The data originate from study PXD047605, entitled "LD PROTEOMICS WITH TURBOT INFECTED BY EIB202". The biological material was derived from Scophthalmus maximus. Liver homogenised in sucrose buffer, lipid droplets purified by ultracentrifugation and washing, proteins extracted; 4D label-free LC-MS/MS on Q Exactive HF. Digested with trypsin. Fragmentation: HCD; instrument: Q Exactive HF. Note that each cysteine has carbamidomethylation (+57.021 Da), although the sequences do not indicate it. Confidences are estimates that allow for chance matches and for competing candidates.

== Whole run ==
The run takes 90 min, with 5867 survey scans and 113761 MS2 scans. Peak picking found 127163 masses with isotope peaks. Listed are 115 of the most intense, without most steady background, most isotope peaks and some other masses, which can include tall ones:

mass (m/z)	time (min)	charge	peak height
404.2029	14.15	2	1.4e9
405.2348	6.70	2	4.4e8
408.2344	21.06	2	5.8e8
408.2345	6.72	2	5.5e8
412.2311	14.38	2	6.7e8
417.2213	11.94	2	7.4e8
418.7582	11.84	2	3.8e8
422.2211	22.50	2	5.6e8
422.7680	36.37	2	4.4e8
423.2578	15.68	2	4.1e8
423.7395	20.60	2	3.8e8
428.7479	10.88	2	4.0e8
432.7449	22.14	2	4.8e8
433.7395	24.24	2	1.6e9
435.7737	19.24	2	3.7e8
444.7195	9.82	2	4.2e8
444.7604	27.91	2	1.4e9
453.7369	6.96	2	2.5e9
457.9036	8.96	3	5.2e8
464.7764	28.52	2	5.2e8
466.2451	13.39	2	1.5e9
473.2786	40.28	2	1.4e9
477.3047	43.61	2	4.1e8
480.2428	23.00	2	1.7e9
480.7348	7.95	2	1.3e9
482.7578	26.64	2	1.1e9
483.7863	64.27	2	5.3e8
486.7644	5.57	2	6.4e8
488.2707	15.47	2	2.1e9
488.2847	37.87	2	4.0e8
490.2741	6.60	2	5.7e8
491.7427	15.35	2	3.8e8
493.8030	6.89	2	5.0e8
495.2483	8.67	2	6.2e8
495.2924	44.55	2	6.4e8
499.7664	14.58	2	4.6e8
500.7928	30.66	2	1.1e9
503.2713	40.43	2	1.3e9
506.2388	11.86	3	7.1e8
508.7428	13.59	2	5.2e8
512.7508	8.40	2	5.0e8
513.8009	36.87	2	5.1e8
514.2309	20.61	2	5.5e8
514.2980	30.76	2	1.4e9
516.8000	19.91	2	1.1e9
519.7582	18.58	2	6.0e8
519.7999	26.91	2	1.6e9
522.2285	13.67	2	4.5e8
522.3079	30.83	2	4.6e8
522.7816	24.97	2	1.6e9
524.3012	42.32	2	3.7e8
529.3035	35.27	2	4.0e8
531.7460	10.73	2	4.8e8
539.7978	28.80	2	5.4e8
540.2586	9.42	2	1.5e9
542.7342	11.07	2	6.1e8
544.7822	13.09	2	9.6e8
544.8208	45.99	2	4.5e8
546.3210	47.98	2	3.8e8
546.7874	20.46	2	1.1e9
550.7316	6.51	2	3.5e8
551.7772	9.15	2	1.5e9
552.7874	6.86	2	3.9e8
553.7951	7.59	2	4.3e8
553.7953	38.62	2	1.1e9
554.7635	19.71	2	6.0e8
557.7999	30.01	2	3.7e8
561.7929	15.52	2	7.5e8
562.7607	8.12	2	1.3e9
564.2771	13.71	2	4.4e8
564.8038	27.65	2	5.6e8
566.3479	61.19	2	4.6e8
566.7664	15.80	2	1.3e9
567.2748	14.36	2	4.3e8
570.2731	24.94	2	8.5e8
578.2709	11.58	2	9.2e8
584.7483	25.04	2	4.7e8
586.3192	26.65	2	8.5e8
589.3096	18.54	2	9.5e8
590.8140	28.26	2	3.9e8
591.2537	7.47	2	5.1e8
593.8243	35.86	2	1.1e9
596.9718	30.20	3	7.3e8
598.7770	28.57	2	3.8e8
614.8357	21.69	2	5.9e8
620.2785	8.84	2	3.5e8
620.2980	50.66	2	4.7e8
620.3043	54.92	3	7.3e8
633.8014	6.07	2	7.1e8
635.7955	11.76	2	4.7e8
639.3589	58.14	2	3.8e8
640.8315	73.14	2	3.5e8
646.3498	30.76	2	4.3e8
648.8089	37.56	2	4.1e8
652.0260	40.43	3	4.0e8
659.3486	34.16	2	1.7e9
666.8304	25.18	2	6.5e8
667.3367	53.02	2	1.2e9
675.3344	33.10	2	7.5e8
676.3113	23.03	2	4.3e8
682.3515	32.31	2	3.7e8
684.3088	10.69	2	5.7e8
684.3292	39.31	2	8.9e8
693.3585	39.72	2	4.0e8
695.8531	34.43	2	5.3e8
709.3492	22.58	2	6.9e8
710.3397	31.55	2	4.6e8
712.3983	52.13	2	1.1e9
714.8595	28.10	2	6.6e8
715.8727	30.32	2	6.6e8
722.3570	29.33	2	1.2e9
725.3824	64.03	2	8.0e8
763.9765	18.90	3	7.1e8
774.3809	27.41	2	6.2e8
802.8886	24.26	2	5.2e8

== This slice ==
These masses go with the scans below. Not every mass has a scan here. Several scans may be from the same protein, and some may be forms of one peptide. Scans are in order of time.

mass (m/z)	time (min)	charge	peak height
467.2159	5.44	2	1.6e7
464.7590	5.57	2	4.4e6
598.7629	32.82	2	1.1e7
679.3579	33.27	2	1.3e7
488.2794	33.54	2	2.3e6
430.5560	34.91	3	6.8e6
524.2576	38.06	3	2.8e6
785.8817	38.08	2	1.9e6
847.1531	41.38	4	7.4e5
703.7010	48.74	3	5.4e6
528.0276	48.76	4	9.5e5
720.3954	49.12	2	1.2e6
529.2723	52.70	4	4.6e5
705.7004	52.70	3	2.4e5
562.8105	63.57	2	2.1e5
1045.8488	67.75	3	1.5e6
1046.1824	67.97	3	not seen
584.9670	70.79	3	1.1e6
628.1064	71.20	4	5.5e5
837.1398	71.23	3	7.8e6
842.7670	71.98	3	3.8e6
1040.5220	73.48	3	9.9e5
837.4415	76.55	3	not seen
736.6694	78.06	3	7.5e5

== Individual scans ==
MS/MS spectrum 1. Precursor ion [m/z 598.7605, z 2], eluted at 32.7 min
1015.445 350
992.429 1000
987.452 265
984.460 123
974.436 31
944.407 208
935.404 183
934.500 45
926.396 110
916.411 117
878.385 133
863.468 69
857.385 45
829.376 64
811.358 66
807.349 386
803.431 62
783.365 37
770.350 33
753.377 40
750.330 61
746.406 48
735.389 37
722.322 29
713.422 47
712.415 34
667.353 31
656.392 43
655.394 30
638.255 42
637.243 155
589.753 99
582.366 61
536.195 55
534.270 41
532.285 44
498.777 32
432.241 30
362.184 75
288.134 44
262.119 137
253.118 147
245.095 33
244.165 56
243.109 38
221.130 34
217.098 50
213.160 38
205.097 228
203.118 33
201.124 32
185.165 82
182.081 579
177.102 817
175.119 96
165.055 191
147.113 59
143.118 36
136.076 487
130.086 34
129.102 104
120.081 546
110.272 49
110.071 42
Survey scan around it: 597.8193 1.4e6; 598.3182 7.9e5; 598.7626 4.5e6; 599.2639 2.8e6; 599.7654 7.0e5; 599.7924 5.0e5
Assigned peaks: -
Call: not identified

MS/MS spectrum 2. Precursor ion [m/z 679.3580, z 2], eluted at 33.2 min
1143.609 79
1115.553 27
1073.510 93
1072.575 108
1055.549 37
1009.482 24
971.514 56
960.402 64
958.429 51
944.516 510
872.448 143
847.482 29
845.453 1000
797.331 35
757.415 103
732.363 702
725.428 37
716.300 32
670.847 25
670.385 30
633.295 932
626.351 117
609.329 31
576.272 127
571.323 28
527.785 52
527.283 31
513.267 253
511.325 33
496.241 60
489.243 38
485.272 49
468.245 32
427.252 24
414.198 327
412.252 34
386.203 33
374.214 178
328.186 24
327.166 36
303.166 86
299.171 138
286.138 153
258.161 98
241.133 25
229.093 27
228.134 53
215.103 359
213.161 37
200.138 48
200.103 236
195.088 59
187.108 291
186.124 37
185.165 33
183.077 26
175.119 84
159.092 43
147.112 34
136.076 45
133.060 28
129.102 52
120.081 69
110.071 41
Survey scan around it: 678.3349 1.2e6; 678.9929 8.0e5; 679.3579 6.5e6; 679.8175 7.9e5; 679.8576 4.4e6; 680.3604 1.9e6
Assigned peaks:
- y(1) +R, 175.119
- y(4) +GAA, 374.214
- y(5) +D, 489.243
- y(6) +S, 576.272
- y(7) +G, 633.295
- y(8) +V, 732.363
- y(9) +L, 845.453
- y(10) +V, 944.516
- y(11) +Q, 1072.575
- y(12) +A, 1143.609
- b(2) +DV, 215.103
- b(3) +A, 286.138
- b(4) +Q, 414.198
- b(5) +V, 513.267
- b(6) +L, 626.351
- y(11)-NH3, 1055.549
- y(11)-H2O++, 527.785
- b(5)-NH3, 496.241
- b(6)-NH3, 609.329
- a(2), 187.108
- a(4), 386.203
- a(5), 485.272
- parent-NH3++, 670.847
- internal VL-CO, 185.165
- internal AQ, 200.103
- internal QV-CO, 200.138
- internal VL, 213.161
- internal QV, 228.134
- internal VAQ, 299.171
- internal AQVL, 412.252
Call: DVAQVLVGSDGAAR
Reliability: 99%
Lower-ranked matches: -
From: Pyridine nucleotide-disulfide oxidoreductase domain-containing protein 2 (pyroxd2, A0A8D2ZN77)

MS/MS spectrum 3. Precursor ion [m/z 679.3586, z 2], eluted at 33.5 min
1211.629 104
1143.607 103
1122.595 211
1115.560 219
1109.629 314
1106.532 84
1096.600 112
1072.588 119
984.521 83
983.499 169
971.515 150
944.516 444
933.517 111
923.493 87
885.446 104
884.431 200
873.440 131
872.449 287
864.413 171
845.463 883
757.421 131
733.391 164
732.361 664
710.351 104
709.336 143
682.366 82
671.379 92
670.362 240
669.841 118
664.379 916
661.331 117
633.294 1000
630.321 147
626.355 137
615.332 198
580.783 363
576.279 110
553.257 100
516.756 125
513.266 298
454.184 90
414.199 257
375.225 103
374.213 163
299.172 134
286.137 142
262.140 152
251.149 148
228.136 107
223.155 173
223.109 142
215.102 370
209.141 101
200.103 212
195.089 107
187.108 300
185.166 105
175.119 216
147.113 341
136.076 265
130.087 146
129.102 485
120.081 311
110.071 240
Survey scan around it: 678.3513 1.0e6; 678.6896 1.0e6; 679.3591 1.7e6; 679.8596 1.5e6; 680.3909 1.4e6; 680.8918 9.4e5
The same precursor as scan 2 and at about the same time. The peaks in common include scan 2's y(1), y(4), y(6), y(7), y(8), y(10), y(11) and y(12).
Assigned peaks:
- y(1) +R, 175.119
- y(4) +GAA, 374.213
- y(6) +SD, 576.279
- y(7) +G, 633.294
- y(8) +V, 732.361
- y(10) +VL, 944.516
- y(11) +Q, 1072.588
- y(12) +A, 1143.607
- b(2) +DV, 215.102
- b(3) +A, 286.137
- b(4) +Q, 414.199
- b(5) +V, 513.266
- b(6) +L, 626.355
- a(2), 187.108
- parent-H2O++, 670.362
- internal GAA, 200.103
- internal VAQ, 299.172
Call: DVAQVLVGSDGAAR
Reliability: 99%
Lower-ranked matches: -
From: Pyridine nucleotide-disulfide oxidoreductase domain-containing protein 2 (pyroxd2, A0A8D2ZN77)

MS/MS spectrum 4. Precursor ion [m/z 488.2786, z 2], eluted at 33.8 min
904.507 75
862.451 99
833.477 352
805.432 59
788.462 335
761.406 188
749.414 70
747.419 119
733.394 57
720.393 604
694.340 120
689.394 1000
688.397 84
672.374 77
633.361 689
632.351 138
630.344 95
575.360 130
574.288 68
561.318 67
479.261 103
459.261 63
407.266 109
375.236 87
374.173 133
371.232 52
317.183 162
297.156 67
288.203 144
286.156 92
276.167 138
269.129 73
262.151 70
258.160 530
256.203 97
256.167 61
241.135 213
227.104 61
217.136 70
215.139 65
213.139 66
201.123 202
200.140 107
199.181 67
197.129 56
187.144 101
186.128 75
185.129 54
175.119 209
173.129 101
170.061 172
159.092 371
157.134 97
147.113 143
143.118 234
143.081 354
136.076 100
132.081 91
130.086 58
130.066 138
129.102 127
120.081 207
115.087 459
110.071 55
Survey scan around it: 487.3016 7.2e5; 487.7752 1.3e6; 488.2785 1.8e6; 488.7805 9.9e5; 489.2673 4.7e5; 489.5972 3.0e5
Assigned peaks:
- y(1) +K, 147.113
- y(3) +FI, 407.266
- y(5) +PE, 633.361
- y(5)++, 317.183
- y(6) +S, 720.393
- y(7) +L, 833.477
- y(8) +A, 904.507
- b(2) +AA, 143.081
- b(3) +L, 256.167
- y(1)-H2O, 129.102
- y(1)-NH3, 130.086
- a(2), 115.087
- internal PEF, 374.173
- imm. F, 120.081
Call: AALSPEFIK
Reliability: 99%
Lower-ranked matches: -
From: Pyridine nucleotide-disulfide oxidoreductase domain-containing protein 2 (pyroxd2, A0A8D2ZN77)

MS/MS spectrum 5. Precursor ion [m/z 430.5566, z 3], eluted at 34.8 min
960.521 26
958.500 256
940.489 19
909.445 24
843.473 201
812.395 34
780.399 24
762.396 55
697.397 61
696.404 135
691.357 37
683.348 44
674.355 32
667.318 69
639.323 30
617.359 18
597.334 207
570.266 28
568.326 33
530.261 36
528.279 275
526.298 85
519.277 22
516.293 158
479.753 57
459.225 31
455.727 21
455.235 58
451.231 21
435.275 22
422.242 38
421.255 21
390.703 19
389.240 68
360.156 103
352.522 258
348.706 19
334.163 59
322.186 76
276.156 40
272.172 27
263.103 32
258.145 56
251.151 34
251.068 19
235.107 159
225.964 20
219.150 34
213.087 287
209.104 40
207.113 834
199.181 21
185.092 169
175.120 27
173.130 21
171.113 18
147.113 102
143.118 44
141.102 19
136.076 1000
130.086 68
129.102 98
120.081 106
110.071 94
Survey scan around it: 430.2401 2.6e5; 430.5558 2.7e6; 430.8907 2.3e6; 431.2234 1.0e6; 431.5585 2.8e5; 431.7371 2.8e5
Assigned peaks:
- y(1) +K, 147.113
- y(2) +E, 276.156
- y(3) +L, 389.240
- y(4) +H, 526.298
- y(5) +A, 597.334
- y(6) +V, 696.404
- y(6)++, 348.706
- y(7) +F, 843.473
- y(7)++, 422.242
- y(8) +D, 958.500
- y(8)++, 479.753
- y(9)++ +P, 528.279
- y(9)+++, 352.522
- b(2) +AY, 235.107
- y(1)-H2O, 129.102
- y(1)-NH3, 130.086
- y(2)-H2O, 258.145
- y(8)-H2O, 940.489
- y(9)-H2O++, 519.277
- a(2), 207.113
- internal VA-CO, 143.118
- internal VA, 171.113
- internal PD-CO, 185.092
- internal AH, 209.104
- internal PD, 213.087
- internal HL, 251.151
- internal DF, 263.103
- internal AHL, 322.186
- internal PDF, 360.156
- internal VAHL, 421.255
- internal AHLE, 451.231
- internal PDFV, 459.225
- internal PDFVA, 530.261
- internal PDFVAH, 667.318
- imm. H, 110.071
- imm. F, 120.081
- imm. Y, 136.076
Call: AYPDFVAHLEK
Reliability: 99%
Lower-ranked matches: -
From: Pyridine nucleotide-disulfide oxidoreductase domain-containing protein 2 (pyroxd2, A0A8D2ZN77)

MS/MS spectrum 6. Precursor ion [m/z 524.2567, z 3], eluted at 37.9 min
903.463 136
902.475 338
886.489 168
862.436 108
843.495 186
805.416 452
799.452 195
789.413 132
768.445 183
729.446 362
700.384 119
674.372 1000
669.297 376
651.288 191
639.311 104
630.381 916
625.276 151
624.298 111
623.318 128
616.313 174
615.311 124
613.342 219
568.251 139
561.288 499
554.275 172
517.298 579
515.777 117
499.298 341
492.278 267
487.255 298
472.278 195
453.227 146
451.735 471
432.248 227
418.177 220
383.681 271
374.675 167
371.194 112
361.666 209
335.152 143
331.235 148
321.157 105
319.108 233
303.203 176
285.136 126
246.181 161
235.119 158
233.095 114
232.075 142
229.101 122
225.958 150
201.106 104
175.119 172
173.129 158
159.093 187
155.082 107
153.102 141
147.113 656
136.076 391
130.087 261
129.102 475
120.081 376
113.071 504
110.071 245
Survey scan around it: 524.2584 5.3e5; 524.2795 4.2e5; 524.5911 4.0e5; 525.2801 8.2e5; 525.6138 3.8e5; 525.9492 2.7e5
Assigned peaks:
- y(1) +K, 147.113
- y(2) +V, 246.181
- y(3) +G, 303.203
- y(4) +E, 432.248
- y(5) +E, 561.288
- y(6) +L, 674.372
- y(7) +M, 805.416
- y(8) +P, 902.475
- y(8)++, 451.735
- b(5), 568.251
- b(6) +T, 669.297
- b(6)++, 335.152
- b(7)++ +P, 383.681
- y(1)-H2O, 129.102
- y(1)-NH3, 130.087
- b(6)-H2O, 651.288
- b(7)-H2O++, 374.675
- internal PHAF, 453.227
- internal PHAFT, 554.275
- imm. H, 110.071
- imm. F, 120.081
Call: DPHAFTPMLEEGVK
Reliability: 99%
Lower-ranked matches: -
From: Pyridine nucleotide-disulfide oxidoreductase domain-containing protein 2 (pyroxd2, A0A8D2ZN77)

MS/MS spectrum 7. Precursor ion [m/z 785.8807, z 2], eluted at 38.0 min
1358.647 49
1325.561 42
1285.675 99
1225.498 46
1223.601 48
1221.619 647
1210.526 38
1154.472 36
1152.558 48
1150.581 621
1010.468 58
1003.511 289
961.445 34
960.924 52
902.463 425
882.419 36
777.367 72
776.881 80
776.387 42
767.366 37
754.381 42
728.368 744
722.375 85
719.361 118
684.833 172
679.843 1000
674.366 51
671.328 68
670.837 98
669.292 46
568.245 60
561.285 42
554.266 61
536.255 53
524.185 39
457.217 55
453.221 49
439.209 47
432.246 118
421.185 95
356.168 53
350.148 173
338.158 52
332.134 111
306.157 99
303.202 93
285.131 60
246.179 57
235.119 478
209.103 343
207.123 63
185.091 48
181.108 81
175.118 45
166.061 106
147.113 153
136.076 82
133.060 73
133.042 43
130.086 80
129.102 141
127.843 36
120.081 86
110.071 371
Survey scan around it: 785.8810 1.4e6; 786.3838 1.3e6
The same neutral mass as scan 6, in a different charge state and at about the same time. Shared peaks include that scan's b(6), y(1), y(2), y(3), y(4), y(5), y(6) and y(8).
Assigned peaks:
- y(1) +K, 147.113
- y(2) +V, 246.179
- y(3) +G, 303.202
- y(4) +E, 432.246
- y(5) +E, 561.285
- y(6) +L, 674.366
- y(8) +PM, 902.463
- y(9) +T, 1003.511
- y(10) +F, 1150.581
- y(11) +A, 1221.619
- y(12)++ +H, 679.843
- y(13)++ +P, 728.368
- b(3) +DPH, 350.148
- b(4) +A, 421.185
- b(5) +F, 568.245
- b(6) +T, 669.292
- b(9) +PML, 1010.468
- b(12) +EEG, 1325.561
- y(1)-H2O, 129.102
- y(1)-NH3, 130.086
- y(12)-H2O++, 670.837
- y(12)-NH3++, 671.328
- y(13)-H2O++, 719.361
- b(3)-H2O, 332.134
- a(2), 185.091
- parent-H2O++, 776.881
- parent-NH3++, 777.367
- internal HA-CO, 181.108
- internal PH-CO, 207.123
- internal HA, 209.103
- internal PH, 235.119
- internal PHA, 306.157
- internal HAF, 356.168
- internal PHAF, 453.221
- internal HAFT, 457.217
- imm. H, 110.071
- imm. F, 120.081
Call: DPHAFTPMLEEGVK
Reliability: 99%
Lower-ranked matches: -
From: Pyridine nucleotide-disulfide oxidoreductase domain-containing protein 2 (pyroxd2, A0A8D2ZN77)

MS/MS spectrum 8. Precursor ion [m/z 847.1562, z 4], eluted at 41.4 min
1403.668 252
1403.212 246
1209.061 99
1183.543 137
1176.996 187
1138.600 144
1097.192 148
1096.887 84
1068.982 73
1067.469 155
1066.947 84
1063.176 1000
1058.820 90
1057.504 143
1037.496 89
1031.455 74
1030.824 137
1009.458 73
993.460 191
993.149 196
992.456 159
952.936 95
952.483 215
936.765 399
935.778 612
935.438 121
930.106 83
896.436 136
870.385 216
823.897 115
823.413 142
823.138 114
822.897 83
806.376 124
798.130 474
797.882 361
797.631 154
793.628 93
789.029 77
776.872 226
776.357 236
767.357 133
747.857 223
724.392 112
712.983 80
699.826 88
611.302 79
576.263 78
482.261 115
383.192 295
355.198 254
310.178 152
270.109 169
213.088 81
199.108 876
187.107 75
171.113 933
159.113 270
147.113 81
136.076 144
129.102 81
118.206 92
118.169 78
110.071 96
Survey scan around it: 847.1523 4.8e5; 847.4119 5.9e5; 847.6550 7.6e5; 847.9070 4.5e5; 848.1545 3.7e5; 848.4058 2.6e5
Assigned peaks:
- y(1) +K, 147.113
- y(2) +Y, 310.178
- y(4) +TA, 482.261
- y(5) +E, 611.302
- y(6) +L, 724.392
- y(8) +EV, 952.483
- y(10) +SV, 1138.600
- y(15)++, 896.436
- y(20)++, 1209.061
- y(20)+++, 806.376
- y(24)+++, 935.778
- y(27)+++ +DGI, 1030.824
- y(28)+++ +P, 1063.176
- y(28)++++, 797.631
- y(29)++++ +T, 822.897
- b(2) +PT, 199.108
- b(15)++, 797.882
- y(1)-H2O, 129.102
- a(2), 171.113
- internal SV-CO, 159.113
- internal SV, 187.107
- internal PD, 213.088
- internal PDG, 270.109
- internal PDGI, 383.192
- imm. H, 110.071
- imm. Y, 136.076
Call: PTPDGIPGPHHQCSIHLNCESVEVLETAYK
Reliability: 90%
Lower-ranked matches: -
From: Pyridine nucleotide-disulfide oxidoreductase domain-containing protein 2 (pyroxd2, A0A8D2ZN77)

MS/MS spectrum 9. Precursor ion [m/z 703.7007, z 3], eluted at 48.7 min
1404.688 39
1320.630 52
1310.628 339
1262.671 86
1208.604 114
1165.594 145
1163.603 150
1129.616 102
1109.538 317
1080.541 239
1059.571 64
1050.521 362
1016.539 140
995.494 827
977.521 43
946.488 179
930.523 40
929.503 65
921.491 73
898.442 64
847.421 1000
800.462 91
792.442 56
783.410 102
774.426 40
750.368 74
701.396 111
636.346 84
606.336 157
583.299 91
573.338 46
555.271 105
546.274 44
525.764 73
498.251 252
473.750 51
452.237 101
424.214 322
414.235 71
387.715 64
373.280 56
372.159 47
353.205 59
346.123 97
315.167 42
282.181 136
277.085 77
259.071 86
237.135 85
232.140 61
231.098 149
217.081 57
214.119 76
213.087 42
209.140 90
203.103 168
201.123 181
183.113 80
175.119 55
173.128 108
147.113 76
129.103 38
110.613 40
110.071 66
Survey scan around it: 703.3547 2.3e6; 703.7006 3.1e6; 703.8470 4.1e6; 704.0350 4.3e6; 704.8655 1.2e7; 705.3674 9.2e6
Assigned peaks:
- y(1) +R, 175.119
- y(4) +HFS, 546.274
- y(6) +GF, 750.368
- y(7) +P, 847.421
- y(7)++, 424.214
- y(8) +V, 946.488
- y(8)++, 473.750
- y(9) +I, 1059.571
- y(12) +SEE, 1404.688
- b(2) +HV, 237.135
- b(7), 606.336
- b(8)++ +V, 353.205
- b(9) +S, 792.442
- b(11) +EE, 1050.521
- b(11)++, 525.764
- b(12) +I, 1163.603
- b(13) +V, 1262.671
- y(19)-H2O++, 977.521
- b(9)-H2O, 774.426
- b(9)-H2O++, 387.715
- b(10)-H2O++, 452.237
- a(2), 209.140
- internal SEE, 346.123
- imm. H, 110.071
Call: HVLGGAAVSEEIVPGFHFSR
Reliability: 99%
Lower-ranked matches: -
From: Pyridine nucleotide-disulfide oxidoreductase domain-containing protein 2 (pyroxd2, A0A8D2ZN77)
Apparently also in the isolation window: EM[Oxidation]LSEVQDLLGR (2+, m/z 703.35): y(2) 232.140, b(2) 277.085, y(5) 573.338, y(6) 701.396, y(7) 800.462, y(8) 929.503, y(9) 1016.539, y(10) 1129.616

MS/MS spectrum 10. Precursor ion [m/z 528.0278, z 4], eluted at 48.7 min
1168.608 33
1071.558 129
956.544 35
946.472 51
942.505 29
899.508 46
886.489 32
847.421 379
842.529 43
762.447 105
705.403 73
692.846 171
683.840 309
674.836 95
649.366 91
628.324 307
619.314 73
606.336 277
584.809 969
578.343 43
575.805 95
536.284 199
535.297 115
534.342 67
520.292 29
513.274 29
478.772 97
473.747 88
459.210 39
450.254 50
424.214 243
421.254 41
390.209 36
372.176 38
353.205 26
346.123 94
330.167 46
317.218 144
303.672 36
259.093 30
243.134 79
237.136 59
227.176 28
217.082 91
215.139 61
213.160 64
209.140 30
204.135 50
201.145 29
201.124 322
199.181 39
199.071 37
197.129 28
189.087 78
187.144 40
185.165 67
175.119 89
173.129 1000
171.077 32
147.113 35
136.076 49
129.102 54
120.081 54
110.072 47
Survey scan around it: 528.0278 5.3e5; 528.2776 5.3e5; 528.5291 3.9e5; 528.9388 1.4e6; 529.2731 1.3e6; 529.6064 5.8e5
Same neutral mass as scan 9, at another charge and at about the same time. The peaks in common include that scan's b(2), b(7), b(8)++, y(1), y(7), y(7)++ and y(8)++.
Assigned peaks:
- y(1) +R, 175.119
- y(7), 847.421
- y(7)++, 424.214
- y(8)++ +V, 473.747
- b(2) +HV, 237.136
- b(6), 535.297
- b(7) +A, 606.336
- b(7)++, 303.672
- b(8) +V, 705.403
- b(8)++, 353.205
- a(2), 209.140
- a(7), 578.343
- internal SEE, 346.123
- internal EEI, 372.176
- internal SEEI, 459.210
- imm. H, 110.072
- imm. F, 120.081
Call: HVLGGAAVSEEIVPGFHFSR
Reliability: 90%
Lower-ranked matches: -
From: Pyridine nucleotide-disulfide oxidoreductase domain-containing protein 2 (pyroxd2, A0A8D2ZN77)

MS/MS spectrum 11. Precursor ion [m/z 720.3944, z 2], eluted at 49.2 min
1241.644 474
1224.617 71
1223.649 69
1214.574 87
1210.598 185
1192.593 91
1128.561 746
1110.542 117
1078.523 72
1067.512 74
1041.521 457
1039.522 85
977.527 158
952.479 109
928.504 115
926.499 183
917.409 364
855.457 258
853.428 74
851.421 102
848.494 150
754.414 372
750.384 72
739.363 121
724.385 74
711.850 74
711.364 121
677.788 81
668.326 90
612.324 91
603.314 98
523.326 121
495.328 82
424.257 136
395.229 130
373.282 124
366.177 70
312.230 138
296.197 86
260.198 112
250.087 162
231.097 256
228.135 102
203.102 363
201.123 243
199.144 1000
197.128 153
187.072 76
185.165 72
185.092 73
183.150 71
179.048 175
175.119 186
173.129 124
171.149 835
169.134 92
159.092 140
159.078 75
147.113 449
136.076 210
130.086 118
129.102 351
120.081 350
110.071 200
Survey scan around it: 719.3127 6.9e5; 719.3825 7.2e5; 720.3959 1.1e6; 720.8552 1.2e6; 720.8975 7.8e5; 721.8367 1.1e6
Assigned peaks:
- y(1) +K, 147.113
- y(3) +TF, 395.229
- y(6) +PYV, 754.414
- y(7) +T, 855.457
- y(8) +A, 926.499
- y(9) +N[Deamidated], 1041.521
- y(10) +S, 1128.561
- y(11) +L, 1241.644
- b(2) +VV, 199.144
- b(3) +L, 312.230
- y(1)-H2O, 129.102
- y(1)-NH3, 130.086
- y(10)-H2O, 1110.542
- y(11)-NH3, 1224.617
- y(11)-H2O++, 612.324
- a(2), 171.149
- internal N[Deamidated]A-CO, 159.078
- internal LS-CO, 173.129
- internal N[Deamidated]A, 187.072
- internal LS, 201.123
- imm. F, 120.081
- imm. Y, 136.076
Call: VVLSN[Deamidated]ATPYVTFK
Reliability: 99%
Lower-ranked matches: -
From: Pyridine nucleotide-disulfide oxidoreductase domain-containing protein 2 (pyroxd2, A0A8D2ZN77)

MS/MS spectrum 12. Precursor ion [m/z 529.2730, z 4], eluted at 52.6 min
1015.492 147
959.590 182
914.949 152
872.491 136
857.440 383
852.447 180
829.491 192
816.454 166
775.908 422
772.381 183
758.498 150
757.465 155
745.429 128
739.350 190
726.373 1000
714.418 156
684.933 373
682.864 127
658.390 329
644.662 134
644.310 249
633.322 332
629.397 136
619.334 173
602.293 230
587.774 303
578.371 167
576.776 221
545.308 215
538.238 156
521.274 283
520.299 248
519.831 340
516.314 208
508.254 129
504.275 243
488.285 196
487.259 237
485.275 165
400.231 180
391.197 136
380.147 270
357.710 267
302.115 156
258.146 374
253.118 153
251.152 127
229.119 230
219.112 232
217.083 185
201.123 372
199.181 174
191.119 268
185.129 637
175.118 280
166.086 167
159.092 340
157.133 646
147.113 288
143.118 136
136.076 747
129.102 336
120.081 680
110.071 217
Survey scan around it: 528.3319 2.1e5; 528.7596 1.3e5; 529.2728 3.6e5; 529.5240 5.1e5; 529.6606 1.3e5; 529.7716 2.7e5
Assigned peaks:
- y(1) +R, 175.118
- y(4) +PAG, 400.231
- y(5) +S, 487.259
- y(6) +D, 602.293
- y(7) +H, 739.350
- y(8) +L, 852.447
- y(9) +Y, 1015.492
- y(9)++, 508.254
- y(10)++ +H, 576.776
- y(11)++ +L, 633.322
- y(12)++ +V, 682.864
- y(13)++ +S, 726.373
- y(14)++ +V, 775.908
- y(15)++ +Y, 857.440
- y(16)++ +D, 914.949
- b(2) +LA, 185.129
- a(2), 157.133
- internal TDY, 380.147
- imm. H, 110.071
- imm. Y, 136.076
Call: LATDYVSVLHYLHDSPAGR
Reliability: 99%
Lower-ranked matches: -
From: Protein O-mannose kinase (pomk, A0A2U9CJ00)

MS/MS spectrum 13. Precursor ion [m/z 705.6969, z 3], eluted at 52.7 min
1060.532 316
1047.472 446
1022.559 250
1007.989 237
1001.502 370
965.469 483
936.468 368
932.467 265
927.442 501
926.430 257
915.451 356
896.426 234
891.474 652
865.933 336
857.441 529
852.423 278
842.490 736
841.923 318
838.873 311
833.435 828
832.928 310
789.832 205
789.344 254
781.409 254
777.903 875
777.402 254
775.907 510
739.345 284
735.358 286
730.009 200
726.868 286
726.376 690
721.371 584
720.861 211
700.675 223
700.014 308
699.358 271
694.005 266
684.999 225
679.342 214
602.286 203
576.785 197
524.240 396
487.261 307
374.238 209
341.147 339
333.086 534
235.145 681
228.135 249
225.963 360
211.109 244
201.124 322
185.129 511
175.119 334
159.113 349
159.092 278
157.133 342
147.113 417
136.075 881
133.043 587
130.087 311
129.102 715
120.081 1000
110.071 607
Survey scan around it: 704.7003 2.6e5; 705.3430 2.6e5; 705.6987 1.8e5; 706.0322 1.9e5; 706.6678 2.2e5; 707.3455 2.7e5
Assigned peaks:
- y(1) +R, 175.119
- y(5), 487.261
- y(6) +D, 602.286
- y(7) +H, 739.345
- y(8) +L, 852.423
- y(10)++ +HY, 576.785
- y(13)++ +SVL, 726.376
- y(14)++ +V, 775.907
- y(15)++ +Y, 857.441
- y(17)++ +TD, 965.469
- b(2) +LA, 185.129
- a(2), 157.133
- parent-H2O+++, 699.358
- imm. H, 110.071
- imm. Y, 136.075
Call: LATDYVSVLHYLHDSPAGR via the M+1 peak
Reliability: 99%
Lower-ranked matches: -
From: Protein O-mannose kinase (pomk, A0A2U9CJ00)

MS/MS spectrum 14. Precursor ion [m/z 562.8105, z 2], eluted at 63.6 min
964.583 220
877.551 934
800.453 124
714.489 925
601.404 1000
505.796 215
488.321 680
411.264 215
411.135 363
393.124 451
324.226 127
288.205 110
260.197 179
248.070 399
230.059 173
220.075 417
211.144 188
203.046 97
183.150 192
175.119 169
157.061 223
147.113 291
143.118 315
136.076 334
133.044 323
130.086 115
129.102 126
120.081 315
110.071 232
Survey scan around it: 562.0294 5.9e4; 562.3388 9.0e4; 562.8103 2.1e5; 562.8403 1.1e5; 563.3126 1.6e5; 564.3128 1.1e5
Assigned peaks:
- y(1) +R, 175.119
- y(2) +L, 288.205
- y(4) +SL, 488.321
- y(5) +L, 601.404
- y(6) +L, 714.489
- y(7) +Y, 877.551
- y(8) +S, 964.583
- b(2) +CS, 248.070
- b(3) +Y, 411.135
- b(2)-H2O, 230.059
- b(3)-H2O, 393.124
- a(1), 133.044
- a(2), 220.075
- imm. Y, 136.076
Call: CSYLLSLLR
Reliability: 99%
Lower-ranked matches: -
From: Pyridine nucleotide-disulfide oxidoreductase domain-containing protein 2 (pyroxd2, A0A8D2ZN77)

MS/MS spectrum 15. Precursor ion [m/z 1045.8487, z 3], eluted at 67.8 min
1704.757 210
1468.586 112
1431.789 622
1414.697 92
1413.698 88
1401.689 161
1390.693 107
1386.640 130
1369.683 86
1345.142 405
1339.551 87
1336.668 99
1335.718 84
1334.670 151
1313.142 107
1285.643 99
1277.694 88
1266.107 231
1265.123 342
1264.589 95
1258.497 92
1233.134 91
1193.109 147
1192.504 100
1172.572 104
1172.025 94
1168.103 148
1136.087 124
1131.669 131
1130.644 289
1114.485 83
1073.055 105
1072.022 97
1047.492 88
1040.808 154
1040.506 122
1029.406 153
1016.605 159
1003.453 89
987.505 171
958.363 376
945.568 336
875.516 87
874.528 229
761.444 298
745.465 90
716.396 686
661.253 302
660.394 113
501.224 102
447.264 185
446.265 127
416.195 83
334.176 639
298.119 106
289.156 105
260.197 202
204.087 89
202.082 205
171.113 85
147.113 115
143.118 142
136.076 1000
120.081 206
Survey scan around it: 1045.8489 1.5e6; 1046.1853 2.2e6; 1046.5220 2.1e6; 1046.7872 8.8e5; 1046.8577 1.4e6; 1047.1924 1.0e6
Assigned peaks:
- y(1) +K, 147.113
- y(2) +L, 260.197
- y(4) +AD, 446.265
- y(6) +TI, 660.394
- y(7) +T, 761.444
- y(8) +L, 874.528
- y(9) +A, 945.568
- y(10) +A, 1016.605
- y(11) +N, 1130.644
- y(12) +F, 1277.694
- y(14) +PG, 1431.789
- y(14)++, 716.396
- y(25)++, 1193.109
- y(27)++ +GS, 1265.123
- y(28)++ +C, 1345.142
- y(29)++ +L, 1401.689
- b(2) +GL, 171.113
- b(3) +Y, 334.176
- b(4) +L, 447.264
- b(18), 1704.757
- b(21)++ +PGF, 1003.453
- y(27)-CH4SO++, 1233.134
- y(28)-CH4SO++, 1313.142
- y(29)-CH4SO++, 1369.683
- a(2), 143.118
- internal GSG, 202.082
- internal PGFN, 416.195
- imm. F, 120.081
- imm. Y, 136.076
Call: GLYLCGSGTHPGGGVM[Oxidation]GSPGFNAALTTIADLK
Reliability: 99%
Lower-ranked matches: -
From: Pyridine nucleotide-disulfide oxidoreductase domain-containing protein 2 (pyroxd2, A0A8D2ZN77)

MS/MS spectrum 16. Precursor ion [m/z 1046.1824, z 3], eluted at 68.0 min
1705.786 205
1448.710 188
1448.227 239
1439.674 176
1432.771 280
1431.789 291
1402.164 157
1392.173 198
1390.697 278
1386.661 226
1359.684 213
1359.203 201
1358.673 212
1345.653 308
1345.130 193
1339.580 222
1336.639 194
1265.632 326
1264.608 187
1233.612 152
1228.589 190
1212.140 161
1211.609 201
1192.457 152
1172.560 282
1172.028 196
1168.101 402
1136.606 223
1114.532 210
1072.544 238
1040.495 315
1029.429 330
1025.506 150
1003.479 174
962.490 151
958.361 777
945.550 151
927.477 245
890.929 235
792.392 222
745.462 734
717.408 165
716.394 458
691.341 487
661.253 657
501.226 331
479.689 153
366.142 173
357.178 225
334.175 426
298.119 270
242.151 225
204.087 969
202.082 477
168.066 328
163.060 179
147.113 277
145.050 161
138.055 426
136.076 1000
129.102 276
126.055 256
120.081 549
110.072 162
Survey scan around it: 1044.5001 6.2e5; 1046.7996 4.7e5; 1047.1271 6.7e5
Assigned peaks:
- y(1) +K, 147.113
- y(9), 945.550
- y(14), 1431.789
- y(14)++, 716.394
- y(28)++, 1345.130
- b(3) +GLY, 334.175
- b(28)++, 1345.653
- y(1)-H2O, 129.102
- b(28)-H2O++, 1336.639
- internal GSG, 202.082
- imm. H, 110.072
- imm. F, 120.081
- imm. Y, 136.076
Call: GLYLCGSGTHPGGGVM[Oxidation]GSPGFNAALTTIADLK via the M+1 peak
Reliability: 30%
Lower-ranked matches: GLYLCGSGTHP[Oxidation]GGGVMGSPGFNAALTTIADLK via the M+1 peak, 10%; LQDPNFSPGLVVLQVGDRDDSNLYISM[Oxidation]K, 5%
From: Pyridine nucleotide-disulfide oxidoreductase domain-containing protein 2 (pyroxd2, A0A8D2ZN77), if the peptide is right

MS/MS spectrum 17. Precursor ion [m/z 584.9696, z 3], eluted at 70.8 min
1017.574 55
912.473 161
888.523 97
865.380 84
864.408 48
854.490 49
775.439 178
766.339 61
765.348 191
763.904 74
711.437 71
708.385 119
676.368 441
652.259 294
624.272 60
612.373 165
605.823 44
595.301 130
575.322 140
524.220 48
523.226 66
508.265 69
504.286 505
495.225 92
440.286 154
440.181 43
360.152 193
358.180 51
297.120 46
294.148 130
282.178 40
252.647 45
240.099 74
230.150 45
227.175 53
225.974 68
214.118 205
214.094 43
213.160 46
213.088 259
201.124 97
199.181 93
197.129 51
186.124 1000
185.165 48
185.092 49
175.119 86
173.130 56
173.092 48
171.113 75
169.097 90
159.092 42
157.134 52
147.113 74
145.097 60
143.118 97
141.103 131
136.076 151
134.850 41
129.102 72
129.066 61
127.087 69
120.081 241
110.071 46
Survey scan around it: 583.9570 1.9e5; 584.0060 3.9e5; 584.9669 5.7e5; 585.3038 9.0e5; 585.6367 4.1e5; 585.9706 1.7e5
Assigned peaks:
- y(1) +K, 147.113
- y(2) +M[Oxidation], 294.148
- y(4) +PI, 504.286
- y(4)++, 252.647
- y(5) +A, 575.322
- y(6) +T, 676.368
- y(7) +V, 775.439
- y(8) +I, 888.523
- y(9) +E, 1017.574
- b(2) +NV, 214.118
- b(7), 865.380
- y(1)-H2O, 129.102
- y(2)-CH4SO, 230.150
- y(4)-CH4SO, 440.286
- y(6)-CH4SO, 612.373
- y(7)-CH4SO, 711.437
- a(2), 186.124
- internal AP-CO, 141.103
- internal TA-CO, 145.097
- internal AP, 169.097
- internal TA, 173.092
- internal VT-CO, 173.130
- internal PD-CO, 185.092
- internal IV-CO, 185.165
- internal VP, 197.129
- internal VT, 201.124
- internal PD, 213.088
- internal IV, 213.160
- internal PIM[Oxidation], 358.180
- internal FYE, 440.181
- internal PDFYE, 652.259
- internal PDFYEI, 765.348
- imm. F, 120.081
- imm. Y, 136.076
- internal PD M+1, 214.094
Call: NVPDFYEIVTAPIM[Oxidation]K
Reliability: 99%
Lower-ranked matches: -
From: Pyridine nucleotide-disulfide oxidoreductase domain-containing protein 2 (pyroxd2, A0A8D2ZN77)

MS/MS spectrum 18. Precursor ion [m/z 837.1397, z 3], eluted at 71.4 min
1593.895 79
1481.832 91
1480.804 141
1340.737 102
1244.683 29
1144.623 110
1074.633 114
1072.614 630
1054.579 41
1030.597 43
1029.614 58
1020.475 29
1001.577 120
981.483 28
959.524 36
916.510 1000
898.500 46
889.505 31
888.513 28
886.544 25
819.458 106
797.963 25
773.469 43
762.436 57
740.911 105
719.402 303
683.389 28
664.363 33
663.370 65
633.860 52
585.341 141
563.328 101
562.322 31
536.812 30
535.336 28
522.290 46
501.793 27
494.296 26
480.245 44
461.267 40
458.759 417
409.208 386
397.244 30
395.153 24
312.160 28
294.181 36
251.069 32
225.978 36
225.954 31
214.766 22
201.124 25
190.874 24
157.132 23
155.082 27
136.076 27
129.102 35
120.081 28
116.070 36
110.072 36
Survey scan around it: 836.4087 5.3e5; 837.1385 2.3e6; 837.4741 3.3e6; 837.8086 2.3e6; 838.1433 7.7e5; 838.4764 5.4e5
Assigned peaks:
- y(5), 461.267
- y(6) +T, 562.322
- y(7) +T, 663.370
- y(8) +V, 762.436
- y(9) +G, 819.458
- y(10) +P, 916.510
- y(10)++, 458.759
- y(11) +I, 1029.614
- y(12) +D, 1144.623
- y(14) +PV, 1340.737
- y(15)++ +P, 719.402
- b(6), 563.328
- b(8) +PL, 773.469
- b(9) +L, 886.544
- b(10) +D, 1001.577
- b(11) +A, 1072.614
- b(11)++, 536.812
- b(12)++ +P, 585.341
- b(13)++ +P, 633.860
- b(14)++ +V, 683.389
- b(15) +D, 1480.804
- b(15)++, 740.911
- b(16) +I, 1593.895
- y(1)-H2O, 129.102
- y(10)-H2O, 898.500
- a(2), 157.132
- a(6), 535.336
- internal PG, 155.082
- internal VT, 201.124
- internal PPV, 294.181
- internal PPVD, 409.208
- internal PPVDI, 522.290
- imm. H, 110.072
Call: LAGAIHPLLDAPPVDIPGVTTGSLGK
Reliability: 99%
Lower-ranked matches: -
From: Pyridine nucleotide-disulfide oxidoreductase domain-containing protein 2 (pyroxd2, A0A8D2ZN77)

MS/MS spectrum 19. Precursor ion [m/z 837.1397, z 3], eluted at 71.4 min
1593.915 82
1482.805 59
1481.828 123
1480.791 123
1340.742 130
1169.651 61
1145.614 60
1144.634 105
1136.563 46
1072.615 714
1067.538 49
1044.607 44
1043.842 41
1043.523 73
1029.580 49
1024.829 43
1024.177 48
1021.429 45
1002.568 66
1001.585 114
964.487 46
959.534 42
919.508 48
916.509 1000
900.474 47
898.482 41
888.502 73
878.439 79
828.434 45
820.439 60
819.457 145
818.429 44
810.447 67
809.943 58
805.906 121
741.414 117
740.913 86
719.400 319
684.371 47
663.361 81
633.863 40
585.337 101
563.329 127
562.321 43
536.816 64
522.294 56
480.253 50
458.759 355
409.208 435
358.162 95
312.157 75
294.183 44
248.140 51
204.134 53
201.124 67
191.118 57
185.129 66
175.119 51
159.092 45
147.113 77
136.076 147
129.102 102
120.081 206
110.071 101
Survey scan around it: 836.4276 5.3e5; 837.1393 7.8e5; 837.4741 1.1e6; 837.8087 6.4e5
Same precursor as scan 18 and at about the same time. The peaks in common include scan 18's y(6), y(7), y(9), y(10), y(10)++, y(12), y(14) and y(15)++.
Assigned peaks:
- y(1) +K, 147.113
- y(2) +G, 204.134
- y(6), 562.321
- y(7) +T, 663.361
- y(9) +GV, 819.457
- y(10) +P, 916.509
- y(10)++, 458.759
- y(11) +I, 1029.580
- y(12) +D, 1144.634
- y(14) +PV, 1340.742
- y(15)++ +P, 719.400
- b(2) +LA, 185.129
- b(6), 563.329
- b(10), 1001.585
- b(11) +A, 1072.615
- b(11)++, 536.816
- b(12)++ +P, 585.337
- b(13)++ +P, 633.863
- b(15)++ +VD, 740.913
- b(16) +I, 1593.915
- y(1)-H2O, 129.102
- internal VT, 201.124
- internal PPV, 294.183
- internal PVD, 312.157
- internal PPVD, 409.208
- internal PPVDI, 522.294
- imm. H, 110.071
- b(15)++ M+1, 741.414
Call: LAGAIHPLLDAPPVDIPGVTTGSLGK
Reliability: 99%
Lower-ranked matches: -
From: Pyridine nucleotide-disulfide oxidoreductase domain-containing protein 2 (pyroxd2, A0A8D2ZN77)

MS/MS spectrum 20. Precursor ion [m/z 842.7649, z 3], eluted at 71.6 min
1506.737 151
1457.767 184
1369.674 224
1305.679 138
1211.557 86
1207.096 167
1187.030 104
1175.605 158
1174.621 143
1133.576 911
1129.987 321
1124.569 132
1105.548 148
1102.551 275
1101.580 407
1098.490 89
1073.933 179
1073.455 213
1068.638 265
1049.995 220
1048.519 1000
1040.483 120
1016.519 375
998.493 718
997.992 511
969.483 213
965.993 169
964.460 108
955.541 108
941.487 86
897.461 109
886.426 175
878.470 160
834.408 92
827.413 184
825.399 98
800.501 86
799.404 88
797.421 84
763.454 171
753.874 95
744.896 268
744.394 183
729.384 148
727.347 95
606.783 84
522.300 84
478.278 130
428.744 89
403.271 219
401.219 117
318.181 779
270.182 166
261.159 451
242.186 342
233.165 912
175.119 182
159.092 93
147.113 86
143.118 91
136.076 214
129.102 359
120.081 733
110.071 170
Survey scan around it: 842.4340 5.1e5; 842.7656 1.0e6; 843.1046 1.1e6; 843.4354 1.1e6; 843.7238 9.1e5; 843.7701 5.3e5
Assigned peaks:
- y(1) +R, 175.119
- y(4) +YLA, 522.300
- y(6) +QL, 763.454
- y(7) +D, 878.470
- y(12), 1369.674
- y(13) +H, 1506.737
- y(13)++, 753.874
- y(14)++ +F, 827.413
- y(17)++ +GNI, 969.483
- y(18)++ +G, 997.992
- y(19)++ +T, 1048.519
- y(21)++ +GL, 1133.576
- y(22)++ +F, 1207.096
- b(2) +IF, 261.159
- b(3) +G, 318.181
- y(12)-CH4SO, 1305.679
- y(18)-CH4SO++, 965.993
- y(19)-CH4SO++, 1016.519
- y(21)-H2O++, 1124.569
- a(2), 233.165
- imm. H, 110.071
- imm. F, 120.081
- imm. Y, 136.076
- y(18)++ M+1, 998.493
Call: IFGLTGGNIFHGSM[Oxidation]SLDQLYLAR
Reliability: 99%
Lower-ranked matches: -
From: Pyridine nucleotide-disulfide oxidoreductase domain-containing protein 2 (pyroxd2, A0A8D2ZN77)

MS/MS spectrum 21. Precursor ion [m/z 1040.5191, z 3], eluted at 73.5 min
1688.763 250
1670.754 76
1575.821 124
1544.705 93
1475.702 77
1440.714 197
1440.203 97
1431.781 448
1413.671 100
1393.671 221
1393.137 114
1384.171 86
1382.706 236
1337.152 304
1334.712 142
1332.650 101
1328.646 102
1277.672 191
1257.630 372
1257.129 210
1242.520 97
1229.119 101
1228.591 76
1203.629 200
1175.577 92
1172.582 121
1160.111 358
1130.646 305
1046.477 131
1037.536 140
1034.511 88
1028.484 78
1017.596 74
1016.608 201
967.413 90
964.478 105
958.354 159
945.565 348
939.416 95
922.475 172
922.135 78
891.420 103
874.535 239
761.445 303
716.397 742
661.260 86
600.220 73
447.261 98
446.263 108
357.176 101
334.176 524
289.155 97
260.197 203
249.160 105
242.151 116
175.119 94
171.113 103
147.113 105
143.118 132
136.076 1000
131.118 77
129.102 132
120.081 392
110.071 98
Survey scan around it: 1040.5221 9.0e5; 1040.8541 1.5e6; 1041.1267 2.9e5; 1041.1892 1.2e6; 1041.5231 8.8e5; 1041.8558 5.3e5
Compared with scan 15, this peptide measures about 15.99 Da lighter. The peaks in common include that scan's y(4), y(7), y(8), y(9), y(10), y(11), y(14) and y(14)++. Shifted by that mass, divided by the ion's charge: scan 15's b(18) to 1688.763, y(27)++ to 1257.129, y(28)++ to 1337.152, y(29)++ to 1393.671.
Assigned peaks:
- y(1) +K, 147.113
- y(2) +L, 260.197
- y(4) +AD, 446.263
- y(7) +TTI, 761.445
- y(8) +L, 874.535
- y(9) +A, 945.565
- y(10) +A, 1016.608
- y(11) +N, 1130.646
- y(14) +PGF, 1431.781
- y(14)++, 716.397
- y(16) +GS, 1575.821
- y(22)++, 1037.536
- y(27)++, 1257.129
- y(28)++ +C, 1337.152
- y(29)++ +L, 1393.671
- b(2) +GL, 171.113
- b(3) +Y, 334.176
- b(4) +L, 447.261
- b(10), 1046.477
- b(15), 1413.671
- b(16) +M, 1544.705
- b(18) +GS, 1688.763
- y(1)-H2O, 129.102
- b(18)-H2O, 1670.754
- b(28)-H2O++, 1328.646
- a(2), 143.118
- parent-H2O+++, 1034.511
- imm. H, 110.071
- imm. F, 120.081
- imm. Y, 136.076
- y(27)++ M+1, 1257.630
Call: GLYLCGSGTHPGGGVMGSPGFNAALTTIADLK
Reliability: 99%
Lower-ranked matches: -
From: Pyridine nucleotide-disulfide oxidoreductase domain-containing protein 2 (pyroxd2, A0A8D2ZN77)

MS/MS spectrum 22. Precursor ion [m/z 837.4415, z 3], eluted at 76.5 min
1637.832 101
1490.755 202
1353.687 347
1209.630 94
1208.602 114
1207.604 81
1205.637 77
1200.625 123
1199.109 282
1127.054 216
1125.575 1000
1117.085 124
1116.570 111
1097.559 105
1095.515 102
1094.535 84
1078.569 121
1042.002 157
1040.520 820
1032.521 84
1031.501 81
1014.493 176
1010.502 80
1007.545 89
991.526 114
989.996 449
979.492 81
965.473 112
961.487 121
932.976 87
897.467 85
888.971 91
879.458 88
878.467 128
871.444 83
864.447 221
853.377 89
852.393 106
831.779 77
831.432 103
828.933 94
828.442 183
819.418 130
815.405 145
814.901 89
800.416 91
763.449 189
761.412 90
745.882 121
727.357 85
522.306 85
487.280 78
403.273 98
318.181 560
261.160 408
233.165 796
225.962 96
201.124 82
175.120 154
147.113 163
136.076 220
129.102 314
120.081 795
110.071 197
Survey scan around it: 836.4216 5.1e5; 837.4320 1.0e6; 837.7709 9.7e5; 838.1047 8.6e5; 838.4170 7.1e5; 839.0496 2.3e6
Relative to scan 20, the neutral mass is about 15.97 Da lighter. Shared peaks include that scan's b(2), b(3), y(1), y(4), y(6) and y(7). Shifted by that mass, divided by the ion's charge: that scan's y(12) to 1353.687, y(13) to 1490.755, y(13)++ to 745.882, y(14)++ to 819.418, y(17)++ to 961.487.
Assigned peaks:
- y(1) +R, 175.120
- y(4) +YLA, 522.306
- y(6) +QL, 763.449
- y(7) +D, 878.467
- y(10) +MSL, 1209.630
- y(12) +GS, 1353.687
- y(13) +H, 1490.755
- y(13)++, 745.882
- y(14) +F, 1637.832
- y(14)++, 819.418
- y(16)++ +NI, 932.976
- y(17)++ +G, 961.487
- y(18)++ +G, 989.996
- y(19)++ +T, 1040.520
- y(21)++ +GL, 1125.575
- y(22)++ +F, 1199.109
- b(2) +IF, 261.160
- b(3) +G, 318.181
- y(8)-H2O++, 487.280
- y(19)-H2O++, 1031.501
- y(21)-H2O++, 1116.570
- a(2), 233.165
- parent-H2O+++, 831.432
- internal SL, 201.124
- imm. H, 110.071
- imm. F, 120.081
- imm. Y, 136.076
Call: IFGLTGGNIFHGSMSLDQLYLAR
Reliability: 90%
Lower-ranked matches: -
From: Pyridine nucleotide-disulfide oxidoreductase domain-containing protein 2 (pyroxd2, A0A8D2ZN77)

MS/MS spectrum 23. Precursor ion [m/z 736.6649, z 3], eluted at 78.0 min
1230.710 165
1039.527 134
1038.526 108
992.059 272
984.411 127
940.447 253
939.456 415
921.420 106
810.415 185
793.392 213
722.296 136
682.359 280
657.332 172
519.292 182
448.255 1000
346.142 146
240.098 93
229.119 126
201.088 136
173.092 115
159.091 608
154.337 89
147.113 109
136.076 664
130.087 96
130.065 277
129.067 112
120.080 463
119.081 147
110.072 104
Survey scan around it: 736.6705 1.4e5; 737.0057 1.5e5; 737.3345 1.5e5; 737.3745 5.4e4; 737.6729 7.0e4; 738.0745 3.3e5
Assigned peaks:
- y(1) +K, 147.113
- y(4) +PGF, 448.255
- y(5) +A, 519.292
- y(6) +Y, 682.359
- y(7) +Q, 810.415
- y(8) +E, 939.456
- y(9) +V, 1038.526
- b(2) +EA, 201.088
- b(7), 722.296
- y(1)-NH3, 130.087
- y(7)-NH3, 793.392
- b(3)-H2O, 346.142
- a(2), 173.092
- internal VE, 229.119
- imm. F, 120.080
- imm. Y, 136.076
- imm. W, 159.091
- y(9) M+1, 1039.527
Call: EAYADTAFDWVEQYAPGFK
Reliability: 90%
Lower-ranked matches: -
From: Pyridine nucleotide-disulfide oxidoreductase domain-containing protein 2 (pyroxd2, A0A8D2ZN77)

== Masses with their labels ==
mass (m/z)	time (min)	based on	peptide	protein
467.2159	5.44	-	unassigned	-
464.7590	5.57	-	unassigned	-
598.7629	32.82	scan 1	unassigned	-
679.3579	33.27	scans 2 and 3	DVAQVLVGSDGAAR	pyroxd2
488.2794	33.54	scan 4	AALSPEFIK	pyroxd2
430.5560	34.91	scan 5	AYPDFVAHLEK	pyroxd2
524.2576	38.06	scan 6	DPHAFTPMLEEGVK	pyroxd2
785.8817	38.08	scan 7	DPHAFTPMLEEGVK	pyroxd2
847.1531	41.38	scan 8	PTPDGIPGPHHQCSIHLNCESVEVLETAYK	pyroxd2
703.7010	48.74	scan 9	HVLGGAAVSEEIVPGFHFSR	pyroxd2
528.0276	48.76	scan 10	HVLGGAAVSEEIVPGFHFSR	pyroxd2
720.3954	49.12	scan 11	VVLSN[Deamidated]ATPYVTFK	pyroxd2
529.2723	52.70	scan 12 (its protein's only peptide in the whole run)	LATDYVSVLHYLHDSPAGR	pomk (rests on one peptide)
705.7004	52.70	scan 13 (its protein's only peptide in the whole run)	LATDYVSVLHYLHDSPAGR via the M+1 peak	pomk (rests on one peptide)
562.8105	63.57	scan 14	CSYLLSLLR	pyroxd2
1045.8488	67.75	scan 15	GLYLCGSGTHPGGGVM[Oxidation]GSPGFNAALTTIADLK	pyroxd2
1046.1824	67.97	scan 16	GLYLCGSGTHPGGGVM[Oxidation]GSPGFNAALTTIADLK via the M+1 peak (only a guess)	pyroxd2, if the peptide is right
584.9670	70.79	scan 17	NVPDFYEIVTAPIM[Oxidation]K	pyroxd2
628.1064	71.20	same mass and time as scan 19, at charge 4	LAGAIHPLLDAPPVDIPGVTTGSLGK	pyroxd2
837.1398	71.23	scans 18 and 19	LAGAIHPLLDAPPVDIPGVTTGSLGK	pyroxd2
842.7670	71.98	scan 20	IFGLTGGNIFHGSM[Oxidation]SLDQLYLAR	pyroxd2
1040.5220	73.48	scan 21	GLYLCGSGTHPGGGVMGSPGFNAALTTIADLK	pyroxd2
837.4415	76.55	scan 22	IFGLTGGNIFHGSMSLDQLYLAR	pyroxd2
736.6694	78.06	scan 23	EAYADTAFDWVEQYAPGFK	pyroxd2

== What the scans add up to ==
- Scans 2, 3, 4, 5, 6, 7, 8, 9, 10, 11, 14, 15, 17, 18, 19, 20, 21, 22 and 23: 13 peptides of Pyridine nucleotide-disulfide oxidoreductase domain-containing protein 2 (pyroxd2, A0A8D2ZN77). These scans cover residues 66-94, 114-127, 157-193, 214-228, 309-322, 336-348, 354-362, 390-419, 472-490, 507-529 and 543-574 of its 576 residues. Scan 16 may belong here too.